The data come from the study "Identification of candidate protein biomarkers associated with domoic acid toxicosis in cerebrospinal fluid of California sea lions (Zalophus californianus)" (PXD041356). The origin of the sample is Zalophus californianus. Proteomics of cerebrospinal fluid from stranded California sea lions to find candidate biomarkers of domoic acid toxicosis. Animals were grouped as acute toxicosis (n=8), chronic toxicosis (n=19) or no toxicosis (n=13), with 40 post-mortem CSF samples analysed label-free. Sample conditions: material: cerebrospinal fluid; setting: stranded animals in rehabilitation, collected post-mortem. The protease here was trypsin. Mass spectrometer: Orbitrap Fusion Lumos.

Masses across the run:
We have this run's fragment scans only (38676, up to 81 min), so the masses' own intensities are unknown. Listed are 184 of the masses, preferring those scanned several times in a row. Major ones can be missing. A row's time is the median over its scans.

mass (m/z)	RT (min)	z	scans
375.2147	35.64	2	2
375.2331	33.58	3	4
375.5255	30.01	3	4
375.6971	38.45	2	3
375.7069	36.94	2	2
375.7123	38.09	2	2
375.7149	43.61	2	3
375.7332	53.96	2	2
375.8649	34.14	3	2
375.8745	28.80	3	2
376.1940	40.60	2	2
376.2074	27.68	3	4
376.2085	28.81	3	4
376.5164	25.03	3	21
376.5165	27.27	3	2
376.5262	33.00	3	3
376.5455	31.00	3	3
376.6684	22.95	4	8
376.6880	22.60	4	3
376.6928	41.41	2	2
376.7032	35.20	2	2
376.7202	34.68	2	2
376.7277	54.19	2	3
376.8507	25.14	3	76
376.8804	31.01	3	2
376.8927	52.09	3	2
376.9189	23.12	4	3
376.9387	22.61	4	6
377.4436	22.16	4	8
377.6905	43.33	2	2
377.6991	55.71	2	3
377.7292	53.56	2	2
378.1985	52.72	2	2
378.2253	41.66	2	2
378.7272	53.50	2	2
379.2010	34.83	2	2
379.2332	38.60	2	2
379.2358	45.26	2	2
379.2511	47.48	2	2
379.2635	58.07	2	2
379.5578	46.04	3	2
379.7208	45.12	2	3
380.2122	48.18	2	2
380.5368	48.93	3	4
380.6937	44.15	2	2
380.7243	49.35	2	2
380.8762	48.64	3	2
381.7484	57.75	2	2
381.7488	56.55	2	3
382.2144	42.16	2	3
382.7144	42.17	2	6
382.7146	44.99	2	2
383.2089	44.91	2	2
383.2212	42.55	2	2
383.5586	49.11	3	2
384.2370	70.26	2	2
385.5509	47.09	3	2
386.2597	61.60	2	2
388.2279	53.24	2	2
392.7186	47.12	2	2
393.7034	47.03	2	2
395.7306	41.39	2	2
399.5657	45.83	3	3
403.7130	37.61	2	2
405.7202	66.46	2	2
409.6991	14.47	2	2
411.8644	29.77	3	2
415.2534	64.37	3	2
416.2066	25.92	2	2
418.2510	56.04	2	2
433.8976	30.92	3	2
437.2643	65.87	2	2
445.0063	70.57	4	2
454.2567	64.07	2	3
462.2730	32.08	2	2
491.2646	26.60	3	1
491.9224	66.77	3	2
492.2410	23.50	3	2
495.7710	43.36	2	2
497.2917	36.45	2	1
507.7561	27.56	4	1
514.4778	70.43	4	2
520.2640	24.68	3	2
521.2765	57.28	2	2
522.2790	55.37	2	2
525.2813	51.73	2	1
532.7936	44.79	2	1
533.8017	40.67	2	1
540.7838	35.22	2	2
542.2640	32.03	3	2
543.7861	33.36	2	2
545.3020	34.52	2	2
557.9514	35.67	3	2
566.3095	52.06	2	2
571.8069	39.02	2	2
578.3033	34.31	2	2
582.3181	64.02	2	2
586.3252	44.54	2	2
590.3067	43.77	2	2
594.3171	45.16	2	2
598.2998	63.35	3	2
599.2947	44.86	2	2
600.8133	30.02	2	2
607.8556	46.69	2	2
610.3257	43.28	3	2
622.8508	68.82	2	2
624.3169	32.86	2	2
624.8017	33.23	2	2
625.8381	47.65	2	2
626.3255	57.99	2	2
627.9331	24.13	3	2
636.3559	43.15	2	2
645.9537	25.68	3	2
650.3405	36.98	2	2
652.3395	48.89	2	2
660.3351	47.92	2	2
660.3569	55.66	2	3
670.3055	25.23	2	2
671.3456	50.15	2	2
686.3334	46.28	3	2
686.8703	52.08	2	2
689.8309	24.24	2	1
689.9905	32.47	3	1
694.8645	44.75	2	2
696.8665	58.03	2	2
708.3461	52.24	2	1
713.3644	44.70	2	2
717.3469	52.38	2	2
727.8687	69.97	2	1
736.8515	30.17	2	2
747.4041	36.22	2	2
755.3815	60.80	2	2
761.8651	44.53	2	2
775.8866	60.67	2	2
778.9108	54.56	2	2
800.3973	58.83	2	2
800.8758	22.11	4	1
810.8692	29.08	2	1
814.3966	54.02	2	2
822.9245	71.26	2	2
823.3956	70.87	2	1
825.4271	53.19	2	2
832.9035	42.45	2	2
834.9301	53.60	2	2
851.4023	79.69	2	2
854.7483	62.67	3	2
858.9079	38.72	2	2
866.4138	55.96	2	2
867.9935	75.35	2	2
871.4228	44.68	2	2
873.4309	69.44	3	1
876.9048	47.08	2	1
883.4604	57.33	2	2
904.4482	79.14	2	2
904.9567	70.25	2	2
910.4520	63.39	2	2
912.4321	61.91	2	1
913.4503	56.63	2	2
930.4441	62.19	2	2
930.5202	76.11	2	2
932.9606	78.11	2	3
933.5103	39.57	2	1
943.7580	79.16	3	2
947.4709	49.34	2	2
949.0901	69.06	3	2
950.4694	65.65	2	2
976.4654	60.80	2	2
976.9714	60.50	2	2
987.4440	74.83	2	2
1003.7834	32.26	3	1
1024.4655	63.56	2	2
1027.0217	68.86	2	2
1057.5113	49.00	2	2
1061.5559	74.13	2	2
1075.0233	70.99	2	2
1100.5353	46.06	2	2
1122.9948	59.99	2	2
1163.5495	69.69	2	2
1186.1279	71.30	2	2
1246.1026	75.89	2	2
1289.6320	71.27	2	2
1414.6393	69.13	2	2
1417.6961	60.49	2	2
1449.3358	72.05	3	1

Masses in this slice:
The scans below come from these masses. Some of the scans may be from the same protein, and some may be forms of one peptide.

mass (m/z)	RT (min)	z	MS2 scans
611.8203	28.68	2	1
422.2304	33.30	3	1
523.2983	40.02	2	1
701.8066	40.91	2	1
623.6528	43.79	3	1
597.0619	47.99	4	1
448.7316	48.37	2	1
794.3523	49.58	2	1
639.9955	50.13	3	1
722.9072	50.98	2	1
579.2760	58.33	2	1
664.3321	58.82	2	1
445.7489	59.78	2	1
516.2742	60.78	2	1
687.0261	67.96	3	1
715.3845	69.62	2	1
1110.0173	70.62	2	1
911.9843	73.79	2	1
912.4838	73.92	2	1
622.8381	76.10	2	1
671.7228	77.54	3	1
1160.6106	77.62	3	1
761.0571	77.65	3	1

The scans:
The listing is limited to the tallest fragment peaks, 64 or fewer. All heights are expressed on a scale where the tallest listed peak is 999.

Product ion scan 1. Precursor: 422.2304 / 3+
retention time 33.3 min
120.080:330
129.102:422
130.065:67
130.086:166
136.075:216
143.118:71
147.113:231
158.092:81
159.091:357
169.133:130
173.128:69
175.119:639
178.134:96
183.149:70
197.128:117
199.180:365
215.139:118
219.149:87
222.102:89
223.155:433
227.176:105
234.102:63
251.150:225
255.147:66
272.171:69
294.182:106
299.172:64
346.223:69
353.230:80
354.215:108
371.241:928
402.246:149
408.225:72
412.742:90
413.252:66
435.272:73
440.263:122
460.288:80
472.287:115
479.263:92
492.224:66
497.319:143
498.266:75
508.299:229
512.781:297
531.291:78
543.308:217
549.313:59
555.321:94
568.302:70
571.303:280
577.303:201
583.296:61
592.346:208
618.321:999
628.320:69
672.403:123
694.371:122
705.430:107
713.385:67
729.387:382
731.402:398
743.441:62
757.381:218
Match: RPVSMWHPVR
Probability correct: 0.99
Fragment matches: y1-17 = 158.092, immonium W = 159.091, y1 = 175.119, b3 = 353.230, y3-17 = 354.215, y3 = 371.241, b4 = 440.263, y4 = 508.299, a5 = 543.308, b5 = 571.303, a6 = 729.387, b6 = 757.381
Apparently also in the isolation window: HILANFK/2 at m/z 421.75, with y1 = 147.113, b2 = 251.150, y2 = 294.182, y3 = 408.225, b4 = 435.272, y4 = 479.263, b5 = 549.313, y5 = 592.346, y6 = 705.430

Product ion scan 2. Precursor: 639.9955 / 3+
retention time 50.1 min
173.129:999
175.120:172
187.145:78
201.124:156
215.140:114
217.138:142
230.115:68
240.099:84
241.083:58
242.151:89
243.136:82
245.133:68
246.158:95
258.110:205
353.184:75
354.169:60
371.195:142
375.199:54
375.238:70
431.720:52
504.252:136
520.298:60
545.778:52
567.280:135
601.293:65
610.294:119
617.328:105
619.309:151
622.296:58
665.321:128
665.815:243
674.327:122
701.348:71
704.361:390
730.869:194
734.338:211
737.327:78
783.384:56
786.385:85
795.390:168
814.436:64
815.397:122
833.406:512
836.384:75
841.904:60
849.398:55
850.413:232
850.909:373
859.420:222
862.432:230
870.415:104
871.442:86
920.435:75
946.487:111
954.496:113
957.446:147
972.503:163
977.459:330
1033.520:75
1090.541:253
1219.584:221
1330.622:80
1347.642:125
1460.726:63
Match: KKVDDDLGTIESLEEAR
Probability correct: 0.90
Fragment matches: y1 = 175.120, y2 = 246.158, y3 = 375.199, y5 = 617.328, b6 = 701.348, y6 = 704.361, b7 = 814.436, y7-18 = 815.397, y7 = 833.406, y8 = 946.487, b9-18 = 954.496, b9 = 972.503
Apparently also in the isolation window: SIQEIQELDKDDESLR/3 at m/z 639.99, with b2 = 201.124, y3 = 375.238, y5 = 619.309, y6 = 734.338, y7 = 862.432, y8 = 977.459, y9 = 1090.541, y10 = 1219.584, y11 = 1347.642, y12 = 1460.726

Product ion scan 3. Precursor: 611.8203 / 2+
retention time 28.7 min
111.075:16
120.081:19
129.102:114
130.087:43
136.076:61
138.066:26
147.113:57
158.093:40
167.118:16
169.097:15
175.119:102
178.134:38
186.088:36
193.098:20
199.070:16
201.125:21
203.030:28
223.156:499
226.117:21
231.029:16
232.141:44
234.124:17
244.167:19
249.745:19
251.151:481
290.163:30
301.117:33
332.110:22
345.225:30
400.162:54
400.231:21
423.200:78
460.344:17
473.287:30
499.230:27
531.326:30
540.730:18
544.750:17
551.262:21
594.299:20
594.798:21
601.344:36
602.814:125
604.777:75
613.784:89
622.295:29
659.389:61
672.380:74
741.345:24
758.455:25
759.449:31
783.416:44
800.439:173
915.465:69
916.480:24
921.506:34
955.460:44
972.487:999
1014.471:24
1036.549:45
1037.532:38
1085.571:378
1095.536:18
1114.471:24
Match: HLGN(deam)QAQQLGR
Probability correct: 0.99
Fragment matches: y1-17 = 158.093, y1 = 175.119, a2 = 223.156, y2 = 232.141, b2 = 251.151, b3-18 = 290.163, GN(deam)Q internal = 301.117, y3 = 345.225, b4 = 423.200, y4 = 473.287, b5 = 551.262, a6 = 594.299, y5 = 601.344, prec-18(2+) = 602.814, b6 = 622.295, y6 = 672.380, y7-17 = 783.416, y7 = 800.439, y8 = 915.465, y9-17 = 955.460, y9 = 972.487, y10 = 1085.571

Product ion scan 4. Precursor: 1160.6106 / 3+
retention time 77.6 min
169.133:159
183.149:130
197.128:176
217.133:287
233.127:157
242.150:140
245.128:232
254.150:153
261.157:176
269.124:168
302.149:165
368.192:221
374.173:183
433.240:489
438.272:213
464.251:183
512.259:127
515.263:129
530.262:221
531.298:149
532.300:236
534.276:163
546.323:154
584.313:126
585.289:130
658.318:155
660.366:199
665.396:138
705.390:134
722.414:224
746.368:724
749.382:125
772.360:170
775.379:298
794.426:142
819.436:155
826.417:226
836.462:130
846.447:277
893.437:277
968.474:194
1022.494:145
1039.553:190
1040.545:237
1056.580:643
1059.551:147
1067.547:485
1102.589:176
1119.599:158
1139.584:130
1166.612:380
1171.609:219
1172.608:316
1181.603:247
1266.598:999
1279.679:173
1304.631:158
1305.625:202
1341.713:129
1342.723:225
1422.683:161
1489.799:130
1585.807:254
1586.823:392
Match: GNPVLQLNPSVPGVFGGPYPFGIDPIWNIATNK selected as M+1
Probability correct: 0.85
Other contenders: other (prob. 0.15)
Fragment matches: VPG internal = 254.150, y2 = 261.157, b3 = 269.124, PFG internal = 302.149, b4 = 368.192, y4 = 433.240, PVLQ internal = 438.272, b5-17 = 464.251, PGVFGG internal = 515.263, PFGID internal = 530.262, y5 = 546.323, y6 = 660.366, PVLQLN internal = 665.396, b7-17 = 705.390, b7 = 722.414, b8-17 = 819.436, b8 = 836.462, y7 = 846.447, y9-17 = 1039.553, y9 = 1056.580, b11-17 = 1102.589, y10 = 1171.609, y10 iso1 = 1172.608, y12 = 1341.713, y12 iso1 = 1342.723

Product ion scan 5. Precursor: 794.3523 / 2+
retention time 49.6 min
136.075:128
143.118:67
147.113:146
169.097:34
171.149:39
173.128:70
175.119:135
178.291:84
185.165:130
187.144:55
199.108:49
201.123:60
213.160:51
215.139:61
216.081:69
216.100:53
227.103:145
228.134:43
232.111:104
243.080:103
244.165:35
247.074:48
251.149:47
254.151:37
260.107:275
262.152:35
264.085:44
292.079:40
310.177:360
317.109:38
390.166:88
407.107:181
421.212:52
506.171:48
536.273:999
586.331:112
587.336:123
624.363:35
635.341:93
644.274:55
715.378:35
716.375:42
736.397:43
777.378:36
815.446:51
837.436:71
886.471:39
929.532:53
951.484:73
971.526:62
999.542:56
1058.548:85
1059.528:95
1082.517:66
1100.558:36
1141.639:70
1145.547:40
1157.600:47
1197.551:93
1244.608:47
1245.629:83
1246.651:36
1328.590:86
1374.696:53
Match: VC(cam)MDMNTTVPEYK
Probability correct: 0.99
Fragment matches: immonium Y = 136.075, y1 = 147.113, TV-28 internal = 173.128, PE-28 internal = 199.108, TV internal = 201.123, NT internal = 216.100, PE internal = 227.103, a2 = 232.111, MD internal = 247.074, b2 = 260.107, C(cam)M-28 internal = 264.085, C(cam)M internal = 292.079, y2 = 310.177, PEY internal = 390.166, C(cam)MD internal = 407.107, y3-18 = 421.212, b4 = 506.171, y4 = 536.273, y5 = 635.341, y6 = 736.397, y7 = 837.436, y8 = 951.484, y9 = 1082.517, y10 = 1197.551, y11 = 1328.590

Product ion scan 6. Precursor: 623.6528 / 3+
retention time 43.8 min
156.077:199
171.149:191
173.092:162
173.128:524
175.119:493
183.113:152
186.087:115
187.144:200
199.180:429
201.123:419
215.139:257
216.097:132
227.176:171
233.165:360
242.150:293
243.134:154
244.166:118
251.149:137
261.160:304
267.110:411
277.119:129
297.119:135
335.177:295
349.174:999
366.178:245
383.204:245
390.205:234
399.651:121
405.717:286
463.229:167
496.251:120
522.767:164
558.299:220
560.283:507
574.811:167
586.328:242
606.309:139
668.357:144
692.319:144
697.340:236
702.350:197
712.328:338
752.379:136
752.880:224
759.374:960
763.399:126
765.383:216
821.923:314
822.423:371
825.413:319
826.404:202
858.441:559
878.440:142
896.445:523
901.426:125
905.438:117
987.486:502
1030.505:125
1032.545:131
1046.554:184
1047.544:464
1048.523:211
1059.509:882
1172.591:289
Match: HEVPPHIYAISESAYR
Probability correct: 0.99
Fragment matches: y1 = 175.119, b2 = 267.110, b6(2+) = 349.174, b3 = 366.178, b7(2+) = 405.717, b4 = 463.229, y4 = 496.251, b9(2+) = 522.767, b5 = 560.283, b6 = 697.340, y6 = 712.328, y13(2+) = 752.379, y13(2+) iso1 = 752.880, y7 = 825.413, y8-18 = 878.440, y8 = 896.445, y9 = 1059.509, y10 = 1172.591

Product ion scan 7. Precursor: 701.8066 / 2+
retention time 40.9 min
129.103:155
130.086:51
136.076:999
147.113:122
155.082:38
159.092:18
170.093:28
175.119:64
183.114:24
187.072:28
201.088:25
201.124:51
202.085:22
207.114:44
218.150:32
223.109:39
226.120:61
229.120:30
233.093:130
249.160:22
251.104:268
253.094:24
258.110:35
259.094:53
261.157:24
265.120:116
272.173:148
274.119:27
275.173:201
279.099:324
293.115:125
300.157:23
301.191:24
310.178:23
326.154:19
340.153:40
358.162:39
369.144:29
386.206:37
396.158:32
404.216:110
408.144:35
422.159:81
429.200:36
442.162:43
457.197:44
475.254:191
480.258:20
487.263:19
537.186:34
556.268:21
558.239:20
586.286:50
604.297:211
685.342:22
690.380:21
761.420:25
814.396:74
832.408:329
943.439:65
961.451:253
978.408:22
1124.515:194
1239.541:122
Match: YDYEEVEAEGAK
Probability correct: 0.99
Fragment matches: y1-18 = 129.103, y1-17 = 130.086, immonium Y = 136.076, y1 = 147.113, EG internal = 187.072, EA internal = 201.088, y2-17 = 201.124, y2 = 218.150, EV internal = 229.120, a2 = 251.104, AEG internal = 258.110, EE internal = 259.094, YE-28 internal = 265.120, y3 = 275.173, b2 = 279.099, YE internal = 293.115, VEA internal = 300.157, EEV-18 internal = 340.153, EEV internal = 358.162, y4-18 = 386.206, y4 = 404.216, DYE internal = 408.144, YEE internal = 422.159, EVEA internal = 429.200, b3 = 442.162, y5 = 475.254, DYEE internal = 537.186, y6-18 = 586.286, y6 = 604.297, y8-18 = 814.396, y8 = 832.408, y9-18 = 943.439, y9 = 961.451, y10 = 1124.515, y11 = 1239.541

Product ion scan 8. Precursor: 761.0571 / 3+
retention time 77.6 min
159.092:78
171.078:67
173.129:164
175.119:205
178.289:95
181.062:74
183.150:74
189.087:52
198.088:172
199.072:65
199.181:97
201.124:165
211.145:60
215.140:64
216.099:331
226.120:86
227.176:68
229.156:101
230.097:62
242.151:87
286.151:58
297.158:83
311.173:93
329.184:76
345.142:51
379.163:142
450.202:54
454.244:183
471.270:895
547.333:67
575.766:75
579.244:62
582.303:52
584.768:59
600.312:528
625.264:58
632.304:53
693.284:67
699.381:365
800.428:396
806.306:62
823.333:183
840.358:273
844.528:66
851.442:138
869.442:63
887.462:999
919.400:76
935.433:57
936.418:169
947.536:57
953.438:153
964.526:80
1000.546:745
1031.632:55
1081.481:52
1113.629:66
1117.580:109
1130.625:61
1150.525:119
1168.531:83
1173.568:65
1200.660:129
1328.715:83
Match: TNYAENFIQSIISTVEPAQR
Probability correct: 0.99
Fragment matches: ST-18 internal = 171.078, SI-28 internal = 173.129, y1 = 175.119, ST internal = 189.087, b2-18 = 198.088, b2-17 = 199.072, II-28 internal = 199.181, SI internal = 201.124, b2 = 216.099, II internal = 227.176, IQ internal = 242.151, y2-17 = 286.151, PAQ internal = 297.158, IQS-18 internal = 311.173, IQS internal = 329.184, b3 = 379.163, b4 = 450.202, y4-17 = 454.244, y4 = 471.270, b5 = 579.244, y5-18 = 582.303, y5 = 600.312, b6 = 693.284, y6 = 699.381, y7 = 800.428, b7-17 = 823.333, b7 = 840.358, y8 = 887.462, b8-18 = 935.433, b8-17 = 936.418, b8 = 953.438, y9 = 1000.546, y10 = 1113.629, b10-18 = 1150.525, b10 = 1168.531, y11 = 1200.660, y12 = 1328.715

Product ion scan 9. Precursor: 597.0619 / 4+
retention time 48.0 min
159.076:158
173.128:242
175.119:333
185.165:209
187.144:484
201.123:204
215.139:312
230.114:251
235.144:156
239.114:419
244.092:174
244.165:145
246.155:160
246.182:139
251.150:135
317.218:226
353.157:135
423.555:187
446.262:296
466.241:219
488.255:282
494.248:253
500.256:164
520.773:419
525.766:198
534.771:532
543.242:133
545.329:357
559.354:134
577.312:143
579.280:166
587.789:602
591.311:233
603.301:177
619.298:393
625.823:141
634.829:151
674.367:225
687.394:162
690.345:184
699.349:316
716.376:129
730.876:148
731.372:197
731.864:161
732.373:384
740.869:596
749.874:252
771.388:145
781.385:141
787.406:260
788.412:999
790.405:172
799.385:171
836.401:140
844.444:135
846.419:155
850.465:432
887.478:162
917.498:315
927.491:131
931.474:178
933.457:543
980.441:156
Match: THNLHIQSHISETVNEVEAVK
Probability correct: 0.99
Fragment matches: IS-28 internal = 173.128, IS internal = 201.123, b2 = 239.114, NE internal = 244.092, y2 = 246.182, LH internal = 251.150, y3 = 317.218, b3 = 353.157, b11(3+) = 423.555, y4 = 446.262, b4 = 466.241, b13(3+) = 500.256, b9-18(2+) = 525.766, b9(2+) = 534.771, y5 = 545.329, b10(2+) = 591.311, b5 = 603.301, b11-18(2+) = 625.823, b11(2+) = 634.829, y6 = 674.367, b18(3+) = 690.345, b12(2+) = 699.349, b13-18(2+) = 740.869, b13(2+) = 749.874, y14(2+) = 771.388, y7 = 788.412, b14-18(2+) = 790.405, b7 = 844.444, y8 = 887.478, b8 = 931.474

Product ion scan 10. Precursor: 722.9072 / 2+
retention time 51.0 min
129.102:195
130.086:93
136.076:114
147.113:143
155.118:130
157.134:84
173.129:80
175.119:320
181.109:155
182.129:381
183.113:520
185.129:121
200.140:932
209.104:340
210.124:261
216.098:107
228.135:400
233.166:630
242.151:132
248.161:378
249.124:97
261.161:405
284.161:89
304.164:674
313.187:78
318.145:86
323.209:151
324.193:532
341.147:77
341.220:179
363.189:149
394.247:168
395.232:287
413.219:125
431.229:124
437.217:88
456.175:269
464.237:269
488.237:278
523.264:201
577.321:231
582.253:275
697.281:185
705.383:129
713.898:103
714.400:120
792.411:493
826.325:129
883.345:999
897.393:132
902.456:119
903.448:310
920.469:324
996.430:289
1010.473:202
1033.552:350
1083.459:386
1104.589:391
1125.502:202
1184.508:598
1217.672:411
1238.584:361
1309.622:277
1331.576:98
Match: QVLALQSQLTDTK
Probability correct: 0.99
Fragment matches: y1-18 = 129.102, y1-17 = 130.086, y1 = 147.113, LA-28 internal = 157.134, LA internal = 185.129, a2 = 200.140, b2-18 = 210.124, QS internal = 216.098, b2 = 228.135, LQ internal = 242.151, y2 = 248.161, ALQ internal = 313.187, b3-18 = 323.209, b3-17 = 324.193, b3 = 341.220, y3 = 363.189, b4-18 = 394.247, b4-17 = 395.232, y4 = 464.237, y5 = 577.321, y6 = 705.383, prec-18(2+) = 713.898, prec-17(2+) = 714.400, y7 = 792.411, y8-18 = 902.456, y8-17 = 903.448, y8 = 920.469, y9 = 1033.552, y10 = 1104.589, y11 = 1217.672
Apparently also in the isolation window: IFTSIGEDYDER/2 at m/z 722.84, with y1 = 175.119, b2 = 261.161, y2 = 304.164, y4 = 582.253, y5 = 697.281, y6 = 826.325, y7 = 883.345, y8 = 996.430, y9 = 1083.459, y10 = 1184.508, y11 = 1331.576

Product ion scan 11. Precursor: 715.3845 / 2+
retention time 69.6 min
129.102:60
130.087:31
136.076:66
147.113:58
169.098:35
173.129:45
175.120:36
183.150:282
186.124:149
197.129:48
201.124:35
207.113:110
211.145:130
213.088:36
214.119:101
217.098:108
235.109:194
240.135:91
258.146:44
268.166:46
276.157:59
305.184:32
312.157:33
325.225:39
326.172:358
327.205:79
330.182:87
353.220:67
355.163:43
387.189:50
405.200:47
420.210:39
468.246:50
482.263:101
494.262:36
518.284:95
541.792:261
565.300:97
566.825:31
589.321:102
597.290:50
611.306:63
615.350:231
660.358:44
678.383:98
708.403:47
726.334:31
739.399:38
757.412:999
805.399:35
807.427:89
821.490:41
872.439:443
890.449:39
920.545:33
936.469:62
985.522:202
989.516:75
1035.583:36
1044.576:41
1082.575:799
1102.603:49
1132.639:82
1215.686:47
Match: FSIPLDPAALEEK
Probability correct: 0.99
Fragment matches: y1-18 = 129.102, y1-17 = 130.087, y1 = 147.113, PA internal = 169.098, SI-28 internal = 173.129, IP-28 internal = 183.150, SI internal = 201.124, a2 = 207.113, IP internal = 211.145, DP internal = 213.088, b2-18 = 217.098, b2 = 235.109, PAA internal = 240.135, y2-18 = 258.146, y2 = 276.157, PLD internal = 326.172, b3-18 = 330.182, PAAL internal = 353.220, DPAA internal = 355.163, y3-18 = 387.189, y3 = 405.200, PAALE internal = 482.263, PLDPA internal = 494.262, y4 = 518.284, y10(2+) = 541.792, PLDPAA internal = 565.300, y5 = 589.321, PAALEE internal = 611.306, y6 = 660.358, y7-18 = 739.399, y7 = 757.412, y8 = 872.439, y9 = 985.522, y10 = 1082.575
Apparently also in the isolation window: NVLIVEDIIDTGK/2 at m/z 714.90, with b2 = 214.119, y3 = 305.184, b3 = 327.205, y4 = 420.210, y8 = 890.449, y9 = 989.516, y10 = 1102.603, y11 = 1215.686

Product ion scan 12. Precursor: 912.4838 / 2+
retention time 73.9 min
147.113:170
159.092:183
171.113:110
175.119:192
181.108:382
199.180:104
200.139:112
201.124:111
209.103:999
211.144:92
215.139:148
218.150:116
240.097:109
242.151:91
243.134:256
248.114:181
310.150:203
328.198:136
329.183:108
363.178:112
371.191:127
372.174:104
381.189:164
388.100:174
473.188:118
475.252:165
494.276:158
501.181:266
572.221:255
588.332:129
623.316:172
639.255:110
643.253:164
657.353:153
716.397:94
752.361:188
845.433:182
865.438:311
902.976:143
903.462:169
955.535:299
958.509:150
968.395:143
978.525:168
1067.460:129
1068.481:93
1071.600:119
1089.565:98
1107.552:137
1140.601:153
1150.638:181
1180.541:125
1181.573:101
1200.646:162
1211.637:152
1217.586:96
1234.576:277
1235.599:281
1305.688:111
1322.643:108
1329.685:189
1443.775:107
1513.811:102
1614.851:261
Match: HATALEELLEQLEQAK selected as M+1
Probability correct: 0.99
Fragment matches: y1 = 147.113, a2 = 181.108, y2-18 = 200.139, y2-17 = 201.124, b2 = 209.103, LE-28 internal = 215.139, y2 = 218.150, QL internal = 242.151, LE internal = 243.134, b3 = 310.150, y3-18 = 328.198, y3-17 = 329.183, b4-18 = 363.178, LEQ internal = 371.191, LEE internal = 372.174, b4 = 381.189, y4 = 475.252, b5 = 494.276, y5 = 588.332, b6 = 623.316, y6 = 716.397, b7 = 752.361, y7 = 845.433, b8 = 865.438, prec-18(2+) = 902.976, prec-17(2+) = 903.462, y8 = 958.509, b9 = 978.525, y9 = 1071.600, b10-18 = 1089.565, b10 = 1107.552, y10 = 1200.646, y11 = 1329.685, y13 = 1513.811, y14 = 1614.851

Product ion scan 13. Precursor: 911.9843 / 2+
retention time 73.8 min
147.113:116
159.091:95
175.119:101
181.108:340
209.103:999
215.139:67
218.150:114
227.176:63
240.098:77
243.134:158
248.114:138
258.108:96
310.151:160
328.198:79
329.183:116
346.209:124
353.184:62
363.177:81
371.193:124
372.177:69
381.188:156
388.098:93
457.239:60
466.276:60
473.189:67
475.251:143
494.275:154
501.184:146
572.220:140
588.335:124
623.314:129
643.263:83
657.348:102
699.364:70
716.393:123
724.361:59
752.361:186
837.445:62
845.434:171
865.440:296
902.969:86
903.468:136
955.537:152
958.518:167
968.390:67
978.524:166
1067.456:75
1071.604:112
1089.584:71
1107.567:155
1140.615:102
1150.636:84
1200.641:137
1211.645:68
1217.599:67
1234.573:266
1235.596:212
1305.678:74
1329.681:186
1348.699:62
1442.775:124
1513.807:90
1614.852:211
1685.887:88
Match: HATALEELLEQLEQAK
Probability correct: 0.99
Fragment matches: y1 = 147.113, a2 = 181.108, b2 = 209.103, LE-28 internal = 215.139, y2 = 218.150, LL internal = 227.176, EQ-18 internal = 240.098, LE internal = 243.134, EQ internal = 258.108, b3 = 310.151, y3-18 = 328.198, y3-17 = 329.183, y3 = 346.209, LEQ-18 internal = 353.184, b4-18 = 363.177, LEQ internal = 371.193, LEE internal = 372.177, b4 = 381.188, y4-18 = 457.239, a5 = 466.276, y4 = 475.251, b5 = 494.275, y5 = 588.335, b6 = 623.314, y6-17 = 699.364, y6 = 716.393, a7 = 724.361, b7 = 752.361, a8 = 837.445, y7 = 845.434, b8 = 865.440, prec-18(2+) = 902.969, prec-17(2+) = 903.468, y8 = 958.518, b9 = 978.524, y9 = 1071.604, b10 = 1107.567, y10 = 1200.641, y11 = 1329.681, b12 = 1348.699, y12 = 1442.775, y13 = 1513.807, y14 = 1614.852, y15 = 1685.887

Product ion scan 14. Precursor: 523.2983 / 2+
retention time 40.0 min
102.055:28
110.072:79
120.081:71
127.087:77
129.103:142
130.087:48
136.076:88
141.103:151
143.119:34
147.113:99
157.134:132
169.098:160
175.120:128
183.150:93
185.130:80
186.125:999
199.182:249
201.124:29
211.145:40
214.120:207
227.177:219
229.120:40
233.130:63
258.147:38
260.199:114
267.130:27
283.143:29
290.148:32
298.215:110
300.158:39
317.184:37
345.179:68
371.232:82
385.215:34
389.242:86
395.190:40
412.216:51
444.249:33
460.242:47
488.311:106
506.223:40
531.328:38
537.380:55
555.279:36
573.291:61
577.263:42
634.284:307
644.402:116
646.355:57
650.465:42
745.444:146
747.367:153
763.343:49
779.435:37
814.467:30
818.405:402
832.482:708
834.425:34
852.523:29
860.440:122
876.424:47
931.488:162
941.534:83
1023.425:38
Match: NVSTGVVELK
Probability correct: 0.99
Fragment matches: immonium E = 102.055, y1-18 = 129.103, y1-17 = 130.087, y1 = 147.113, a2 = 186.125, b2 = 214.120, TGV internal = 258.147, y2 = 260.199, b3-18 = 283.143, VSTG internal = 345.179, y3-18 = 371.232, y3 = 389.242, y4 = 488.311, y6 = 644.402, y7 = 745.444, y8-18 = 814.467, y8 = 832.482

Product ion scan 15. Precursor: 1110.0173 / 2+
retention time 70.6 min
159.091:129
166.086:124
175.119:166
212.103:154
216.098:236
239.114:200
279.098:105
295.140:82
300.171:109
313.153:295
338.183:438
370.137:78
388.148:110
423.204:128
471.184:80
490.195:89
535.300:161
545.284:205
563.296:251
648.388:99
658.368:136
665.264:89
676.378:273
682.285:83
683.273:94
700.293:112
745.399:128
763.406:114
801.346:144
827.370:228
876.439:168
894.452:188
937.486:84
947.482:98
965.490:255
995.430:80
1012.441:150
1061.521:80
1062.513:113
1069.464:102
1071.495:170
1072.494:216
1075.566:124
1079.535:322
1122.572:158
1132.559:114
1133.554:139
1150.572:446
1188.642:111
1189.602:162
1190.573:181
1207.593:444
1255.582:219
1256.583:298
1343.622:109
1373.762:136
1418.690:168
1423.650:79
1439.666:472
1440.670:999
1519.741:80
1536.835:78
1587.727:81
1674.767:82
Match: LWTSGSFPSPSPFPNYDYR selected as M+1
Probability correct: 0.90
Fragment matches: immonium W = 159.091, y1 = 175.119, b2 = 300.171, y2 = 338.183, y6 = 827.370, b8 = 876.439, y8 = 1071.495, y8 iso1 = 1072.494, y10 = 1255.582, y10 iso1 = 1256.583, y12 = 1439.666, y12 iso1 = 1440.670

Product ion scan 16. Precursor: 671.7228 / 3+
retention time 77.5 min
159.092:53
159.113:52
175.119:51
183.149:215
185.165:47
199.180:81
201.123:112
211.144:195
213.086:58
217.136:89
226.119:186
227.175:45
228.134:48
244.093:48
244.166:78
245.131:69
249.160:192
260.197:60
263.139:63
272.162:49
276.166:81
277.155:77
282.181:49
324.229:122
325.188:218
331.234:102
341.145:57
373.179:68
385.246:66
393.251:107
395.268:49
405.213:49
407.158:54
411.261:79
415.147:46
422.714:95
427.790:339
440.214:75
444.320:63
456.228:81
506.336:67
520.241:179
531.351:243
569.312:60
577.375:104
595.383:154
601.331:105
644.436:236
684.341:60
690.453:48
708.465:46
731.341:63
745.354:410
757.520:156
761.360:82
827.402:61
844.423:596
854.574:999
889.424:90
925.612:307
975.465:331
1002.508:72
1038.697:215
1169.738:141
Match: IYQDPQVMLAPLISIALK
Probability correct: 0.99
Fragment matches: PL-28 internal = 183.149, LI-28 internal = 199.180, IS internal = 201.123, PL internal = 211.144, DP internal = 213.086, ML-28 internal = 217.136, PQ internal = 226.119, LI internal = 227.175, QV internal = 228.134, QD internal = 244.093, ML internal = 245.131, a2 = 249.160, y2 = 260.197, SIA internal = 272.162, b2 = 277.155, LAP internal = 282.181, PLI internal = 324.229, PQV internal = 325.188, y3 = 331.234, QDP internal = 341.145, ISIA internal = 385.246, LAPL internal = 395.268, b3 = 405.213, YQD internal = 407.158, PLIS internal = 411.261, y8(2+) = 427.790, DPQV internal = 440.214, y4 = 444.320, PQVM internal = 456.228, b4 = 520.241, y5 = 531.351, PQVML internal = 569.312, PLISIA internal = 595.383, y6 = 644.436, b6 = 745.354, y7 = 757.520, b7-17 = 827.402, b7 = 844.423, y8 = 854.574, y9 = 925.612, b8 = 975.465, y10 = 1038.697, y11 = 1169.738

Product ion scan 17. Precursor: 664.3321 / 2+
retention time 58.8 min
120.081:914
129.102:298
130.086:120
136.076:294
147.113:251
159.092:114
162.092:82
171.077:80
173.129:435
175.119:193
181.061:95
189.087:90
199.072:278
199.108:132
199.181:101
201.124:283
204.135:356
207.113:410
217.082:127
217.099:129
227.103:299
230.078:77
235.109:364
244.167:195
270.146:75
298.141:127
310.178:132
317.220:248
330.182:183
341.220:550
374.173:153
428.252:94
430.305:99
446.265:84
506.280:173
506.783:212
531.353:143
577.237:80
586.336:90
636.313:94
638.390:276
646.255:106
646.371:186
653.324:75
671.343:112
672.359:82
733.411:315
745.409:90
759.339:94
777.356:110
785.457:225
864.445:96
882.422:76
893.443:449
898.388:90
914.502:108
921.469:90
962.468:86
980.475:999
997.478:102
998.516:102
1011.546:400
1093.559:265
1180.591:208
Match: FSLSC(cam)SDTLLGK
Probability correct: 0.99
Fragment matches: immonium F = 120.081, y1-18 = 129.102, y1-17 = 130.086, y1 = 147.113, SL-28 internal = 173.129, DT-28 internal = 189.087, DT-18 internal = 199.072, SL internal = 201.124, y2 = 204.135, a2 = 207.113, DT internal = 217.082, b2-18 = 217.099, b2 = 235.109, y3 = 317.220, b3-18 = 330.182, y4 = 430.305, y5 = 531.353, y7 = 733.411, y8 = 893.443, y9-18 = 962.468, y9 = 980.475, y10 = 1093.559, y11 = 1180.591

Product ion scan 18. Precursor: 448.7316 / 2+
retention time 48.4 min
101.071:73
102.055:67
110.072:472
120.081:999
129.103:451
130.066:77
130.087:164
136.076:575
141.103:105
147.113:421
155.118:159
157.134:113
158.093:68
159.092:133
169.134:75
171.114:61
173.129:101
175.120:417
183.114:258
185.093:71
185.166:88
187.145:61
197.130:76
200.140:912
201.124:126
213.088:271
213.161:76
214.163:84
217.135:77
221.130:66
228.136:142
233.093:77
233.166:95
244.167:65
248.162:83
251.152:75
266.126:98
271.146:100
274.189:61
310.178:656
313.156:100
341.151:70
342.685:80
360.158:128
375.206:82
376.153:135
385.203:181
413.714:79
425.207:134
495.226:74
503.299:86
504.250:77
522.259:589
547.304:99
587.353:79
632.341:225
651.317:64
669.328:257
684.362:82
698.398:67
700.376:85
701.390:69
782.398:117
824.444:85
Match: NLFPDYK
Probability correct: 0.99
Fragment matches: immonium F = 120.081, y1-18 = 129.103, y1-17 = 130.087, immonium Y = 136.076, y1 = 147.113, PD-28 internal = 185.093, a2 = 200.140, PD internal = 213.088, b2 = 228.136, y2 = 310.178, FPD internal = 360.158, b3 = 375.206, PDY internal = 376.153, y3 = 425.207, y4-18 = 504.250, y4 = 522.259, y5-18 = 651.317, y5 = 669.328

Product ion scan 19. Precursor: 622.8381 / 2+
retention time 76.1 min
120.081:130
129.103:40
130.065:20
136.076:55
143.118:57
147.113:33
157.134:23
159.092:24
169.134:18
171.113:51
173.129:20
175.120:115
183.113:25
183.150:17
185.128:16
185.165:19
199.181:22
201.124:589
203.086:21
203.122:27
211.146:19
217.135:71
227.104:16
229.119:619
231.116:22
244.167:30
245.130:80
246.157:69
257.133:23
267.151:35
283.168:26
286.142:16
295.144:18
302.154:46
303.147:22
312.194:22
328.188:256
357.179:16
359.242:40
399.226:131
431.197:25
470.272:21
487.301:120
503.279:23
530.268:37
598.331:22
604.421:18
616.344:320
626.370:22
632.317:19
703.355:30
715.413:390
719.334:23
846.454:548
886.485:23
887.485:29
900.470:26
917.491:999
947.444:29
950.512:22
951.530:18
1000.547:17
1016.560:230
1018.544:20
Match: DLVAMVEQLAR
Probability correct: 0.99
Fragment matches: VA-28 internal = 143.118, LA-28 internal = 157.134, VA internal = 171.113, y1 = 175.120, LA internal = 185.128, a2 = 201.124, AM internal = 203.086, MV-28 internal = 203.122, b2 = 229.119, MV internal = 231.116, y2 = 246.157, VAM internal = 302.154, b3 = 328.188, VEQ internal = 357.179, y3 = 359.242, b4 = 399.226, AMVE internal = 431.197, y4-17 = 470.272, y4 = 487.301, b5 = 530.268, y5-18 = 598.331, y5 = 616.344, y6 = 715.413, y7 = 846.454, y8-17 = 900.470, y8 = 917.491, y9 = 1016.560

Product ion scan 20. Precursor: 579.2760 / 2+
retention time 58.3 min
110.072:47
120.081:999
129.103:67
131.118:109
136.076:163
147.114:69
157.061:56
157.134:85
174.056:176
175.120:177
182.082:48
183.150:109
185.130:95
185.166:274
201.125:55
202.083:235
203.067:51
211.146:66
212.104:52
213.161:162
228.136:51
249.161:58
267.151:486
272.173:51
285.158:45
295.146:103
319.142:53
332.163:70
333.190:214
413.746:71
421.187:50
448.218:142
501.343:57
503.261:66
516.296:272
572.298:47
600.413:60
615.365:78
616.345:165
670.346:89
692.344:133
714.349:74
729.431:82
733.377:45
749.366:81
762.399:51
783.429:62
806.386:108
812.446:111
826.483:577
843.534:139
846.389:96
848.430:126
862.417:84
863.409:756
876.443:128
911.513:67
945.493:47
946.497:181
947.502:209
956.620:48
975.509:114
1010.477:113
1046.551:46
Match: FFGNLMDASR
Probability correct: 0.99
Fragment matches: immonium F = 120.081, y1 = 175.120, a2 = 267.151, GNL internal = 285.158, b2 = 295.146, FGN internal = 319.142, y3 = 333.190, y4 = 448.218, y6 = 692.344, y7 = 806.386, y8-17 = 846.389, y8 = 863.409, y9 = 1010.477

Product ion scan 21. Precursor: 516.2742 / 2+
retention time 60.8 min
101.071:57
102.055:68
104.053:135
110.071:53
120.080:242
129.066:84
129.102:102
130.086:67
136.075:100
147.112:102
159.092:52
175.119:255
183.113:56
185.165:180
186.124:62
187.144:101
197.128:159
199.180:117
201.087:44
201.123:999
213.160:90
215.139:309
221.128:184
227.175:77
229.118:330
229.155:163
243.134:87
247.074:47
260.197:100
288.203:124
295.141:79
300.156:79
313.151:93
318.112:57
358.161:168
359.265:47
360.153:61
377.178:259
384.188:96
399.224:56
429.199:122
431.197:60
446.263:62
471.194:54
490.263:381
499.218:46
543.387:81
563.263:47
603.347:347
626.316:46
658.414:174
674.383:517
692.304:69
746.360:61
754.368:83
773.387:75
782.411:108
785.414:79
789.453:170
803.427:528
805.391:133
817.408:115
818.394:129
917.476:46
Match: DLEALISDR
Probability correct: 0.99
Fragment matches: immonium E = 102.055, y1 = 175.119, LI-28 internal = 199.180, EA internal = 201.087, a2 = 201.123, LE-28 internal = 215.139, LI internal = 227.175, b2 = 229.118, LE internal = 243.134, b3 = 358.161, y3-17 = 360.153, y3 = 377.178, b4 = 429.199, y4 = 490.263, y5 = 603.347, y6 = 674.383, y7-18 = 785.414, y7 = 803.427

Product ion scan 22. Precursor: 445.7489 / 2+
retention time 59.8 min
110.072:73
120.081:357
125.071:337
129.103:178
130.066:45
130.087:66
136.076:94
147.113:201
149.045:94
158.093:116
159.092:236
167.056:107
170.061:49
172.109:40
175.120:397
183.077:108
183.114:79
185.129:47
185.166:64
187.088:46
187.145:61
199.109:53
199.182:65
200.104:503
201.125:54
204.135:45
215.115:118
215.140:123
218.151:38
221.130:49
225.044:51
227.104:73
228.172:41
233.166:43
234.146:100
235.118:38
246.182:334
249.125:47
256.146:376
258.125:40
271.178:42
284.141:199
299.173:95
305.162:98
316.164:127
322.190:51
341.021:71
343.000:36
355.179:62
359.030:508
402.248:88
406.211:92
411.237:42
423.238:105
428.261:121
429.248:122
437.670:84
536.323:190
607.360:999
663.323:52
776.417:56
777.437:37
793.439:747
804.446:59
Match: none found

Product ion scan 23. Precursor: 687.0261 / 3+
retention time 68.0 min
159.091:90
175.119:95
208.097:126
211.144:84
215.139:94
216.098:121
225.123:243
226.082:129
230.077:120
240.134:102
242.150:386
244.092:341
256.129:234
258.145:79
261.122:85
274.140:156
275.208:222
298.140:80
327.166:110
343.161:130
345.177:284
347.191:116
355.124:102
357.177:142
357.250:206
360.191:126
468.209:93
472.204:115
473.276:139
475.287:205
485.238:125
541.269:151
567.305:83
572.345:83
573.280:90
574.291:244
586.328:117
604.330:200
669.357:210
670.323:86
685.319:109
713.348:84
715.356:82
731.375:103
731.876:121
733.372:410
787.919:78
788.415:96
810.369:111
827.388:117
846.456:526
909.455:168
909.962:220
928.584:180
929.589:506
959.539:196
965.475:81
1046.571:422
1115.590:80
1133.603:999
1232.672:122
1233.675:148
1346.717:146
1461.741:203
Match: LQNELDNVSSLLEEAEKK
Probability correct: 0.99
Fragment matches: NE-28 internal = 216.098, b2-17 = 225.123, NE-18 internal = 226.082, DN internal = 230.077, EK-18 internal = 240.134, b2 = 242.150, NE internal = 244.092, EK internal = 258.145, y2 = 275.208, LDN internal = 343.161, NEL internal = 357.177, b4-17 = 468.209, NELD internal = 472.204, y4 = 475.287, b4 = 485.238, y10(2+) = 567.305, y5 = 604.330, b6 = 713.348, y6-18 = 715.356, y13(2+) = 731.375, y13(2+) iso1 = 731.876, y6 = 733.372, y14(2+) = 787.919, y14(2+) iso1 = 788.415, b7-17 = 810.369, b7 = 827.388, y7 = 846.456, y16(2+) = 909.455, y16(2+) iso1 = 909.962, y8 = 959.539, y9 = 1046.571, y10-18 = 1115.590, y10 = 1133.603, y11 = 1232.672, y11 iso1 = 1233.675, y12 = 1346.717, y13 = 1461.741
Apparently also in the isolation window: SSVAVPYVIVPLK/2 at m/z 686.42, with b3 = 274.140, b4 = 345.177, y3 = 357.250, y8 = 928.584

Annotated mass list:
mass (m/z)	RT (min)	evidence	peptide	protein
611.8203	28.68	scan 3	HLGN(deam)QAQQLGR	ACOT13
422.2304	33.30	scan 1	RPVSMWHPVR	SYT12
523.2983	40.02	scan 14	NVSTGVVELK	SYT12
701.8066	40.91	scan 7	YDYEEVEAEGAK	PGM1
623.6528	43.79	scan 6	HEVPPHIYAISESAYR	MYH10
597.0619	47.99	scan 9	THNLHIQSHISETVNEVEAVK	GDA
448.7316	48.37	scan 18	NLFPDYK	GDA
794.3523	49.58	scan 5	VC(cam)MDMNTTVPEYK	GDA
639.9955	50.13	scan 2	KKVDDDLGTIESLEEAR	MYH10
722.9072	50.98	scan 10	QVLALQSQLTDTK	MYH10
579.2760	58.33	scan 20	FFGNLMDASR	PGM1
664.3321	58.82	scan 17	FSLSC(cam)SDTLLGK	GDA
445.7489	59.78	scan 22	not assigned	-
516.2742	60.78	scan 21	DLEALISDR	PGM1
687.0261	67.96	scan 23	LQNELDNVSSLLEEAEKK	MYH10
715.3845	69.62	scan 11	FSIPLDPAALEEK	SYT12
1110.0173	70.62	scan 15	LWTSGSFPSPSPFPNYDYR selected as M+1	SYT12
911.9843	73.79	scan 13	HATALEELLEQLEQAK	MYH10
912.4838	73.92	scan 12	HATALEELLEQLEQAK selected as M+1	MYH10
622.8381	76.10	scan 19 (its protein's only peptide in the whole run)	DLVAMVEQLAR	SULT4A1 (rests on one peptide)
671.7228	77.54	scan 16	IYQDPQVMLAPLISIALK	PGM1
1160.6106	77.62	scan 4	GNPVLQLNPSVPGVFGGPYPFGIDPIWNIATNK selected as M+1	ATP6V0A1
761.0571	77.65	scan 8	TNYAENFIQSIISTVEPAQR	PGM1

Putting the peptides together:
- Scans 1, 11, 14 and 15: 4 peptides of Synaptotagmin-12 (SYT12, A0A6J2BW88). These scans cover residues 42-60, 221-233, 248-257 and 410-419 of its 421 residues.
- Scans 2, 6, 10, 12, 13 and 23: 5 peptides of Myosin-10 (MYH10, A0A6J2FNI1). These scans cover residues 178-193, 1268-1283, 1352-1369 and 1432-1461 of its 2043 residues.
- Scans 5, 9, 17 and 18: 4 peptides of Guanine deaminase (GDA, A0A6J2EP59). These scans cover residues 169-181, 214-225 and 232-259 of its 454 residues.
- Scans 7, 8, 16, 20 and 21: 5 peptides of Phosphoglucomutase-1 (PGM1, A0A6J2EVS3). These scans cover residues 33-52, 361-370, 428-439, 444-452 and 528-545 of its 562 residues.